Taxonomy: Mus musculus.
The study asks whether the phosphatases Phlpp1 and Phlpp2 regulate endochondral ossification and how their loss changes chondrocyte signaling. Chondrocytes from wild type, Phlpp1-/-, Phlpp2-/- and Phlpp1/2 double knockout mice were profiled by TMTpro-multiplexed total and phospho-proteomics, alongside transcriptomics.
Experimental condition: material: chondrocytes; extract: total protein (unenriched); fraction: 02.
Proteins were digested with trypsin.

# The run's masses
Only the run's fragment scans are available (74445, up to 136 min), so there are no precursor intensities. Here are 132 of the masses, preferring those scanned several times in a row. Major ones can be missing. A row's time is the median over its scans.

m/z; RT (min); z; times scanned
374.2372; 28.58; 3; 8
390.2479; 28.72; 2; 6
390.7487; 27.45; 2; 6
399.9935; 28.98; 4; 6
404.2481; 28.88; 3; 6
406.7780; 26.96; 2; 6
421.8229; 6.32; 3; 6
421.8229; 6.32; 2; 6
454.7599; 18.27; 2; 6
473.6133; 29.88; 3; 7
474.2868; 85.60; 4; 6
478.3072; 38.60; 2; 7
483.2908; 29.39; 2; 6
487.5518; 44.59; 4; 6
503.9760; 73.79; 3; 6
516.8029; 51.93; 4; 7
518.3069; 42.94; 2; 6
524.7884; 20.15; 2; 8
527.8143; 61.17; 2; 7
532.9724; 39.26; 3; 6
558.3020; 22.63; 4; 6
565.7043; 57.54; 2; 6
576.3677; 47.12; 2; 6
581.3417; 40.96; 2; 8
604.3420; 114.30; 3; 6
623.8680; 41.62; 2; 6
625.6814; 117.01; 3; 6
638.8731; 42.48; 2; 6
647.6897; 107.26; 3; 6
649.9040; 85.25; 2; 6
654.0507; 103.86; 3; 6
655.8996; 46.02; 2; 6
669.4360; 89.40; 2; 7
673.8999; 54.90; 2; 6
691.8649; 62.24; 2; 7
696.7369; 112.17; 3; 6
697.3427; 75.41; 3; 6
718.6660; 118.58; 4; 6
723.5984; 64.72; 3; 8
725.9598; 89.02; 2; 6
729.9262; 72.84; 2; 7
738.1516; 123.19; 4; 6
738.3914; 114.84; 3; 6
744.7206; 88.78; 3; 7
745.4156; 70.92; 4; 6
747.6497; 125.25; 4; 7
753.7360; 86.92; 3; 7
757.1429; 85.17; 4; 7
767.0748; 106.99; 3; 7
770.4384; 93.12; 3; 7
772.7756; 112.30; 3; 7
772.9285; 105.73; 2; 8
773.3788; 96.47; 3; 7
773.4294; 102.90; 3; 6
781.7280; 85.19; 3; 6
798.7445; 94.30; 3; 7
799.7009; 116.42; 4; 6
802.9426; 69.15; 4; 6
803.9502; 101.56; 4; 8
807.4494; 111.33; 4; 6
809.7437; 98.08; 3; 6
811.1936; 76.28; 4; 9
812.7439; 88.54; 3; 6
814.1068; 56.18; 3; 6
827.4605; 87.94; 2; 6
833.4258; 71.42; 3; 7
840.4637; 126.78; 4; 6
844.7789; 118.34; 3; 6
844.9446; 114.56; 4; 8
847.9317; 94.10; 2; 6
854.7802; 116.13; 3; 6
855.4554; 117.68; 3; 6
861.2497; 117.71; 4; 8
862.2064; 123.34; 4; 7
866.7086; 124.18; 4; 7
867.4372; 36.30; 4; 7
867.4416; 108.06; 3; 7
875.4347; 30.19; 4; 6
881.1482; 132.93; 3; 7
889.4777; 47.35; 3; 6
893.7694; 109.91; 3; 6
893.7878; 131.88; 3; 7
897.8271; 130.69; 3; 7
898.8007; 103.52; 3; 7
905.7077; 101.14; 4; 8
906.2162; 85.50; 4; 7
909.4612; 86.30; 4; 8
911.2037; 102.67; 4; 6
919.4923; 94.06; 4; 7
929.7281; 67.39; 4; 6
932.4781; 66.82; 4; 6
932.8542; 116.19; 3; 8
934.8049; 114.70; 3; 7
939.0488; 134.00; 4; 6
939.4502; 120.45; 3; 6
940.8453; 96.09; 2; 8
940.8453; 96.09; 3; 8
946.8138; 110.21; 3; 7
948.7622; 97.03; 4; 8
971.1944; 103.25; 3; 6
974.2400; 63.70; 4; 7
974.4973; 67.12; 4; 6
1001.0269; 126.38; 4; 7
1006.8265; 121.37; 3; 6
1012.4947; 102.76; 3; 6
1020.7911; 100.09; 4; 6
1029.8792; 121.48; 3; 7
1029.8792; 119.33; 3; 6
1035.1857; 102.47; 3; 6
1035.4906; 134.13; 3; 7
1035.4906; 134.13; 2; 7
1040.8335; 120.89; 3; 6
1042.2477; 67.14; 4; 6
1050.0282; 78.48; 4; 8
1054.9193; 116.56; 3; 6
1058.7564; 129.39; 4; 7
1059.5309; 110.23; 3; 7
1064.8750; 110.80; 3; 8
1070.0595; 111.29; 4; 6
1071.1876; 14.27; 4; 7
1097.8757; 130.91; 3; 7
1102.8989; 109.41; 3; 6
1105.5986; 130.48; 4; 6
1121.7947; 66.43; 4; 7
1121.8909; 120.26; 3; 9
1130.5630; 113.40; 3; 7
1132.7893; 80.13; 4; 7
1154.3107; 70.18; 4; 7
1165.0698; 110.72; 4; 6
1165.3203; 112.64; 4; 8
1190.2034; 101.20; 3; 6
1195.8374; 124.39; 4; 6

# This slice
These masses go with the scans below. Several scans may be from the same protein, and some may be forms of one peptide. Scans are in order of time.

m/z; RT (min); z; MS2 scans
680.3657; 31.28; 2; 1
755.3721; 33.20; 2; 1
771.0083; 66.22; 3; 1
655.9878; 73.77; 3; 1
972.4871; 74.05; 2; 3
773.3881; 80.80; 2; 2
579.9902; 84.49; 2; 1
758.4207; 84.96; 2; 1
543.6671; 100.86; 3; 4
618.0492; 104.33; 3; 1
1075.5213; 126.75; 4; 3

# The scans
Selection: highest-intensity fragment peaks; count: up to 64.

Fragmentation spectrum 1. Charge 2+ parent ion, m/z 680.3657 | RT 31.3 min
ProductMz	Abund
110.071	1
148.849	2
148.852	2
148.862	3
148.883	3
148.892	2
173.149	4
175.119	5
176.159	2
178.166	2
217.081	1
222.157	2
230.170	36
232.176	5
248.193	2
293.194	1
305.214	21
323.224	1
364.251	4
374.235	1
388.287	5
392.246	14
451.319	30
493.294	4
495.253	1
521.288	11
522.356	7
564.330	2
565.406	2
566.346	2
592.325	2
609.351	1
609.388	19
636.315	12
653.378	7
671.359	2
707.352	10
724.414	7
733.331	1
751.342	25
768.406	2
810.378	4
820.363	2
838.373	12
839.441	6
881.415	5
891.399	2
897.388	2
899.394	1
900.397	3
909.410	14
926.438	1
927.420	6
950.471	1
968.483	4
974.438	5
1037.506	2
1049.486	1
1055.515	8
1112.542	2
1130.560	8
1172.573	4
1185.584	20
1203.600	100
Candidate: [TMTpro]-SEDDSAK[TMTpro] (0.99)
Peak labels: tag ion at 305.21, a1 at 364.25, b1 at 392.25, y1 at 451.32, a2 at 493.29, b2 at 521.29, y2 at 522.36, y3 at 609.39, b3 at 636.32, prec-H2O^2 at 671.36, y4 at 724.41, b4-H2O at 733.33, b4 at 751.34, a5 at 810.38, b5-H2O at 820.36, b5 at 838.37, y5 at 839.44, a6 at 881.42, b6-H2O at 891.40, b6 at 909.41, y6-H2O at 950.47, y6 at 968.48

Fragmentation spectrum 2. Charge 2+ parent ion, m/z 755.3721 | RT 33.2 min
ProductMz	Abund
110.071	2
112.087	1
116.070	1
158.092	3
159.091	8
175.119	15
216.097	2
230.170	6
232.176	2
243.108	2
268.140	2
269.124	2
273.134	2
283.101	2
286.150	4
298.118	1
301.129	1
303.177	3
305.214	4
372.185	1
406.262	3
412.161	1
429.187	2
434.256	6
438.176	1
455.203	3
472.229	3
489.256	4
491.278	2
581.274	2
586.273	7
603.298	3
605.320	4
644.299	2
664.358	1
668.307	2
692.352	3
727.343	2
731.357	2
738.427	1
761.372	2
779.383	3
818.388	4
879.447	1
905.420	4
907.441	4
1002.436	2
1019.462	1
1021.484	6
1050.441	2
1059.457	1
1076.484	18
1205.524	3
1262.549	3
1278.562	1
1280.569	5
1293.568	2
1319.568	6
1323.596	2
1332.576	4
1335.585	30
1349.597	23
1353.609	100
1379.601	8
Candidate: [TMTpro]-EGNSSQNWQR (0.99)
Peak labels: imm. R-NH3 at 112.09, y1-NH3 at 158.09, imm. W at 159.09, y1 at 175.12, y2-NH3 at 286.15, y2 at 303.18, tag ion at 305.21, a1 at 406.26, internal-QNW at 429.19, b1 at 434.26, y3-NH3 at 472.23, y3 at 489.26, b2 at 491.28, y4-NH3 at 586.27, y4 at 603.30, b3 at 605.32, a4 at 664.36, b4 at 692.35, y5 at 731.36, b5-H2O at 761.37, b5 at 779.38, y6 at 818.39, a6 at 879.45, y7 at 905.42, b6 at 907.44, y8-NH3 at 1002.44, y8 at 1019.46, b7 at 1021.48, y9-NH3 at 1059.46, y9 at 1076.48

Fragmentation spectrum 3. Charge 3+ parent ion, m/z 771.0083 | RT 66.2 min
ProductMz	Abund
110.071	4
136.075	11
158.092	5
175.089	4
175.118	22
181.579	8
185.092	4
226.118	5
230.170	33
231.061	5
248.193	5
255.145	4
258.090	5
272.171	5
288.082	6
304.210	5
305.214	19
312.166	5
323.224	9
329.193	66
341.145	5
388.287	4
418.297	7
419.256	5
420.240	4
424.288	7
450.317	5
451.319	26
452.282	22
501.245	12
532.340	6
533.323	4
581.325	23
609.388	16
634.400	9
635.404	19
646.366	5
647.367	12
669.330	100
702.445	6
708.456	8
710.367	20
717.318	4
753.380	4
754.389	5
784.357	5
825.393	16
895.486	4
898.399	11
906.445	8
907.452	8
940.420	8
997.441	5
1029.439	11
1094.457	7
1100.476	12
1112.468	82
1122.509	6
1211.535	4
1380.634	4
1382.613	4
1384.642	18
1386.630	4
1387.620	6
Candidate: [TMTpro]-FEEDDGDVAMNDPQDGPR (0.99)
Peak labels: y1-NH3 at 158.09, y1 at 175.12, internal-PQ at 226.12, internal-DD at 231.06, y2-NH3 at 255.15, y2 at 272.17, internal-DDG at 288.08, tag ion at 305.21, y3-NH3 at 312.17, y3 at 329.19, internal-DPQ at 341.15, a1 at 424.29, b1 at 452.28, b2 at 581.33, y6 at 669.33, b3 at 710.37, y7 at 784.36, b4 at 825.39, y8 at 898.40, b5 at 940.42, b6 at 997.44, y9 at 1029.44, b7-H2O at 1094.46, y10 at 1100.48, b7 at 1112.47, b8 at 1211.54

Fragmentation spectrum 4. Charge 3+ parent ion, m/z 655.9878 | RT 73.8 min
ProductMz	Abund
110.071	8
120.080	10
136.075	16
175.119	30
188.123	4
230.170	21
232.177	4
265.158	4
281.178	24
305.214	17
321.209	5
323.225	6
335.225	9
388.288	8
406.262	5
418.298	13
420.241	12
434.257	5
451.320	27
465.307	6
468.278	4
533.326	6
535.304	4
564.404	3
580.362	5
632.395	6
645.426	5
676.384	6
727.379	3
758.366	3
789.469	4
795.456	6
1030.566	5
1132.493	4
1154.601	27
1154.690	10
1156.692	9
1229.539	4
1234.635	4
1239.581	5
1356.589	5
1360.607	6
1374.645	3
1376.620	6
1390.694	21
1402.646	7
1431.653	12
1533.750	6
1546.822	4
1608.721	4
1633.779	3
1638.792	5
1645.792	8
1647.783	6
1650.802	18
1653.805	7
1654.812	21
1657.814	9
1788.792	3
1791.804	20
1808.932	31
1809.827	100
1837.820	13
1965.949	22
Candidate: [TMTpro]-TEQGPPSSEYIFER, carrying a sodium ion in place of a proton (+21.982 Da) at an undetermined site (0.40)
Peak labels: imm. F at 120.08, imm. Y at 136.08, y1 at 175.12, tag ion at 305.21, b1 at 406.26, b2 at 535.30, y5 at 727.38, y9-NH3 at 1132.49, y10-NH3 at 1229.54, b9 at 1239.58, a10 at 1374.65, b10 at 1402.65, y12 at 1431.65, prec at 1965.95

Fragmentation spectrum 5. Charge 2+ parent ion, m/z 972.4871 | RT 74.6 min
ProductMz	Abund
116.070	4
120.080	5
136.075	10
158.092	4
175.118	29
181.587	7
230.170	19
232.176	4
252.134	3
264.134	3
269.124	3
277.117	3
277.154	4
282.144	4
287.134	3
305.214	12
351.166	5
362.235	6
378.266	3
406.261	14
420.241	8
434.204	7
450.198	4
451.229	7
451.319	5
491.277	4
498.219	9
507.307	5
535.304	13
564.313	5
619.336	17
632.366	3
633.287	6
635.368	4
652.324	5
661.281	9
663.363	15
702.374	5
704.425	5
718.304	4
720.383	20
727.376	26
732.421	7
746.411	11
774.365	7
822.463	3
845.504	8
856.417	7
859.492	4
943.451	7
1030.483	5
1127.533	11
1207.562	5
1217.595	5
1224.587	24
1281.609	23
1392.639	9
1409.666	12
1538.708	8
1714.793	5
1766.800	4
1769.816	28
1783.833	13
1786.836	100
Candidate: [TMTpro]-TEQGPPSSEYIFER (0.99)
Peak labels: imm. F at 120.08, imm. Y at 136.08, y1-NH3 at 158.09, y1 at 175.12, internal-GPP at 252.13, internal-PPS-H2O at 264.13, internal-FE at 277.12, internal-YI at 277.15, internal-PPS at 282.14, y2-NH3 at 287.13, tag ion at 305.21, a1 at 378.27, b1 at 406.26, y3-NH3 at 434.20, y3 at 451.23, internal-PPSSE at 498.22, a2 at 507.31, b2 at 535.30, y4 at 564.31, a3 at 635.37, internal-PPSSEY at 661.28, b3 at 663.36, b4-H2O at 702.37, b4 at 720.38, y5 at 727.38, y6 at 856.42, y7 at 943.45, y8 at 1030.48, y9 at 1127.53, y10-NH3 at 1207.56, b9 at 1217.60, y10 at 1224.59, y11 at 1281.61, y12-NH3 at 1392.64, y12 at 1409.67, y13 at 1538.71

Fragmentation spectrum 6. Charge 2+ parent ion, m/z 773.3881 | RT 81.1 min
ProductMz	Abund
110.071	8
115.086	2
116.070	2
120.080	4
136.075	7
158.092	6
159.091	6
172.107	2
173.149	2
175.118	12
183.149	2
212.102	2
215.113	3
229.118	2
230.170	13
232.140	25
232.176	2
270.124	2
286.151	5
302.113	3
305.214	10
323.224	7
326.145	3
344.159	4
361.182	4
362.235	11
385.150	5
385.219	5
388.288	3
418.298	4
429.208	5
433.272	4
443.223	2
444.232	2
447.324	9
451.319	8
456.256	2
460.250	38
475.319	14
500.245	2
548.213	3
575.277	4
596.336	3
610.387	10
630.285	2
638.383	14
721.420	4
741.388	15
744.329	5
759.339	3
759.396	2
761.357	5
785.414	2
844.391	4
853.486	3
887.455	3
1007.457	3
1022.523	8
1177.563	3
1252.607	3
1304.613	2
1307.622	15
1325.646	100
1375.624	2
Candidate: [TMTpro]-GIYM[Oxidation]WDVEGR (0.99)
Peak labels: imm. Y at 136.08, y1-NH3 at 158.09, imm. W at 159.09, y1 at 175.12, y2-NH3 at 215.11, y2 at 232.14, tag ion at 305.21, y3-NH3 at 344.16, y3 at 361.18, b1 at 362.24, y4-NH3 at 443.22, a2 at 447.32, y4 at 460.25, b2 at 475.32, internal-M[Oxidation]WDV at 548.21, y5 at 575.28, a3 at 610.39, b3 at 638.38, b4-CH4SO at 721.42, prec-CH4SO^2 at 741.39, y6-NH3 at 744.33, y6 at 761.36, b4 at 785.41, y7-CH4SO at 844.39, y8-CH4SO at 1007.46, b6-CH4SO at 1022.52

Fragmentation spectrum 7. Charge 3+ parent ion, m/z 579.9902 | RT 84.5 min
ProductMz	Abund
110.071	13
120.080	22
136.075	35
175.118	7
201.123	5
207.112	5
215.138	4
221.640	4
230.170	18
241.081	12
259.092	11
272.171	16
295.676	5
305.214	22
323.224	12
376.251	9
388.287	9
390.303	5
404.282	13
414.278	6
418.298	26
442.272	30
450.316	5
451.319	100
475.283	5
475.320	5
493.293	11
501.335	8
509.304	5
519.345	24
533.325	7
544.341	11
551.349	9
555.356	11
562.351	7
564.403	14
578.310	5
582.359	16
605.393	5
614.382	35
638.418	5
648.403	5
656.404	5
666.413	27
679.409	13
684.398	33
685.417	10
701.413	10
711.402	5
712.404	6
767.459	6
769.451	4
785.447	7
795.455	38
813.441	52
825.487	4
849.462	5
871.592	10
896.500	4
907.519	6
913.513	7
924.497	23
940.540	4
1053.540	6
Candidate: [TMTpro]-LTFEEEAYK[TMTpro] (0.99)
Peak labels: imm. F at 120.08, imm. Y at 136.08, internal-EE-H2O at 241.08, internal-EE at 259.09, tag ion at 305.21, a1 at 390.30, b1 at 418.30, y1 at 451.32, b2-H2O at 501.34, b2 at 519.35, y2 at 614.38, a3 at 638.42, b3-H2O at 648.40, b3 at 666.41, y3 at 685.42, a4 at 767.46, b4 at 795.46, a5 at 896.50, b5 at 924.50, b6 at 1053.54

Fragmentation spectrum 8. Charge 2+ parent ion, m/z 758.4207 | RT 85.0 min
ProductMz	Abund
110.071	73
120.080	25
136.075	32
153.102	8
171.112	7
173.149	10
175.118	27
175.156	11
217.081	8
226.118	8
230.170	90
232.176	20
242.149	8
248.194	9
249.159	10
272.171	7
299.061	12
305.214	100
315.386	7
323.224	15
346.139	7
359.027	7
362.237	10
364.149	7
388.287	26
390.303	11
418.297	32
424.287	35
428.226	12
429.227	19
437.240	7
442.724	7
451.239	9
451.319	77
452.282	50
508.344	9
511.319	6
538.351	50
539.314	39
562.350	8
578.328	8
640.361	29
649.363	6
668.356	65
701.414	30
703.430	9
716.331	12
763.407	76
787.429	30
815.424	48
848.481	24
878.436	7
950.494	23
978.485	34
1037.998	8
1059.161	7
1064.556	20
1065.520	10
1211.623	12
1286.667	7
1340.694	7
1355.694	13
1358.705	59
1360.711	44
Candidate: [TMTpro]-FSEFYSK[TMTpro] (0.99)
Peak labels: imm. F at 120.08, imm. Y at 136.08, tag ion at 305.21, internal-SEF-H2O at 346.14, internal-SEF at 364.15, a1 at 424.29, y1 at 451.32, b1 at 452.28, a2 at 511.32, y2 at 538.35, b2 at 539.31, a3 at 640.36, b3 at 668.36, y3 at 701.41, a4 at 787.43, b4 at 815.42, y4 at 848.48, a5 at 950.49, b5 at 978.49, y6 at 1064.56, b6 at 1065.52

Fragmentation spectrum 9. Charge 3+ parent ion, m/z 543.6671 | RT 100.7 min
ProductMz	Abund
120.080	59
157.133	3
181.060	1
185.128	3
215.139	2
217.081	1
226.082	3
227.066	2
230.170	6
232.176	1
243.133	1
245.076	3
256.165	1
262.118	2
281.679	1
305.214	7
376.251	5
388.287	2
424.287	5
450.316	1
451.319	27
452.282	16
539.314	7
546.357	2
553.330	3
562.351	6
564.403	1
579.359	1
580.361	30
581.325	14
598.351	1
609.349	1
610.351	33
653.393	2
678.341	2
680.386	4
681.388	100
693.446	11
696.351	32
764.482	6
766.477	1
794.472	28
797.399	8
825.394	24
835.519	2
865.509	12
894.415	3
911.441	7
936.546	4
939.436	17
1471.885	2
Candidate: [TMTpro]-AYAALAALEK[TMTpro] (0.99)
Peak labels: internal-AL-CO at 157.13, internal-AL at 185.13, internal-LE-CO at 215.14, internal-LE at 243.13, internal-AAL at 256.17, y2-H2O^2 at 281.68, tag ion at 305.21, b1 at 376.25, y1 at 451.32, b2 at 539.31, y2-H2O at 562.35, y2 at 580.36, b3 at 610.35, a4 at 653.39, b4 at 681.39, y3 at 693.45, y4 at 764.48, a5 at 766.48, b5 at 794.47, y5 at 835.52, b6 at 865.51, b7 at 936.55

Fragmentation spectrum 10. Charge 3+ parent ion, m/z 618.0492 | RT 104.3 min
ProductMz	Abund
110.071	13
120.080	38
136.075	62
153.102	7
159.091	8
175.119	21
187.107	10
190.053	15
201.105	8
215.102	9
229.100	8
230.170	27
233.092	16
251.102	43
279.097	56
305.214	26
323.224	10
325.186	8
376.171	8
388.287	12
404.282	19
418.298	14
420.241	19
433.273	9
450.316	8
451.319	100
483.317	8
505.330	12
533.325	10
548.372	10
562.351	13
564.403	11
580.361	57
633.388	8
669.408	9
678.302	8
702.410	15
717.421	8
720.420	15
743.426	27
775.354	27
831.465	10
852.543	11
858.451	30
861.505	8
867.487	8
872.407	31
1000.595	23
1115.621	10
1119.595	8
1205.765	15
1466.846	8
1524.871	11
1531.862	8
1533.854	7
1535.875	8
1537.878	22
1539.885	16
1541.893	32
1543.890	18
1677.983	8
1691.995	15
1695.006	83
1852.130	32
Candidate: [TMTpro]-K[TMTpro]DLIQMLVQR (0.90)
Peak labels: y1 at 175.12, tag ion at 305.21, b3^2 at 483.32, b6^2 at 669.41, b2 at 852.54, y8 at 1000.60, y9 at 1115.62, prec at 1852.13

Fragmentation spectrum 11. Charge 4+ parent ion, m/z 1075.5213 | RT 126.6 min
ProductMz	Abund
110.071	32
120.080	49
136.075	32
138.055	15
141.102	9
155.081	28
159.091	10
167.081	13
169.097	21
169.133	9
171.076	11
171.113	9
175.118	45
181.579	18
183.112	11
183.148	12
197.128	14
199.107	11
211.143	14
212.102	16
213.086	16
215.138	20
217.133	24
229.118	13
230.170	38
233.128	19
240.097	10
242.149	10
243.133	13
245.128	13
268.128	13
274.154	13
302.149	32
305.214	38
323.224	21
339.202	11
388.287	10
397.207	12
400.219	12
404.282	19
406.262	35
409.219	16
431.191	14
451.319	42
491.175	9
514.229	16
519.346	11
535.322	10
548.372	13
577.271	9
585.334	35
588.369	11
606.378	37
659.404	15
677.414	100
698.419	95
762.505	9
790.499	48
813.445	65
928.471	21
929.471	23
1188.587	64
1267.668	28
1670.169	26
Candidate: [TMTpro]-TLSAISSSTDPTSYDGFGPFMPGFETIPYN[Deamidated]DLPALER (0.90)
Peak labels: imm. F at 120.08, imm. Y at 136.08, internal-PA-CO at 141.10, internal-GP at 155.08, internal-PA at 169.10, internal-PT-CO at 171.11, y1 at 175.12, internal-IP-CO at 183.15, internal-TI-H2O at 197.13, internal-PT at 199.11, internal-IP at 211.14, internal-DP at 213.09, internal-TI at 215.14, internal-PF-CO at 217.13, internal-DL at 229.12, internal-LE at 243.13, internal-PF at 245.13, internal-FGP at 302.15, tag ion at 305.21, internal-DLPA at 397.21, y3-NH3 at 400.22, b1 at 406.26, internal-PGFE at 431.19, internal-PYN[Deamidated]D at 491.18, b2 at 519.35, y5 at 585.33, b3-H2O at 588.37, b3 at 606.38, b4-H2O at 659.40, b4 at 677.41, y6 at 698.42, a5 at 762.51, b5 at 790.50, y7 at 813.45, y8 at 928.47, y8 iso1 at 929.47, y10 at 1188.59, b10 at 1267.67

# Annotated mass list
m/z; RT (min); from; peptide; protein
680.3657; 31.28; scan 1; [TMTpro]-SEDDSAK[TMTpro]; Top2b
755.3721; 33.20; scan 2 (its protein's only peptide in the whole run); [TMTpro]-EGNSSQNWQR; Nr3c1 (rests on one peptide)
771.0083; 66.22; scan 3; [TMTpro]-FEEDDGDVAMNDPQDGPR; Nxf1
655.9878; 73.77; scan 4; [TMTpro]-TEQGPPSSEYIFER with a sodium ion in place of a proton (+21.982 Da); the site is not settled (only a guess); Oat, if the peptide is right
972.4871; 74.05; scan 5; [TMTpro]-TEQGPPSSEYIFER; Oat
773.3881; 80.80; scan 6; [TMTpro]-GIYM[Oxidation]WDVEGR; Oat
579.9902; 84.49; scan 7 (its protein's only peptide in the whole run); [TMTpro]-LTFEEEAYK[TMTpro]; Htatip2 (rests on one peptide)
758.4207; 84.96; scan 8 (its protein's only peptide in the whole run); [TMTpro]-FSEFYSK[TMTpro]; Ublcp1 (rests on one peptide)
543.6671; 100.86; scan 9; [TMTpro]-AYAALAALEK[TMTpro]; Ilf3
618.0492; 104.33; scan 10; [TMTpro]-K[TMTpro]DLIQMLVQR; Top2b
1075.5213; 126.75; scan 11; [TMTpro]-TLSAISSSTDPTSYDGFGPFMPGFETIPYN[Deamidated]DLPALER; Oat

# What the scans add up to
- Scans 1 and 10: 2 peptides of DNA topoisomerase 2-beta (Top2b, Q64511). These scans cover residues 1080-1089 and 1444-1450 of its 1612 residues.
- Scans 5, 6 and 11: 3 peptides of Ornithine aminotransferase, mitochondrial (Oat, P29758). These scans cover residues 33-46, 67-76 and 181-217 of its 439 residues. Scan 4 may belong here too.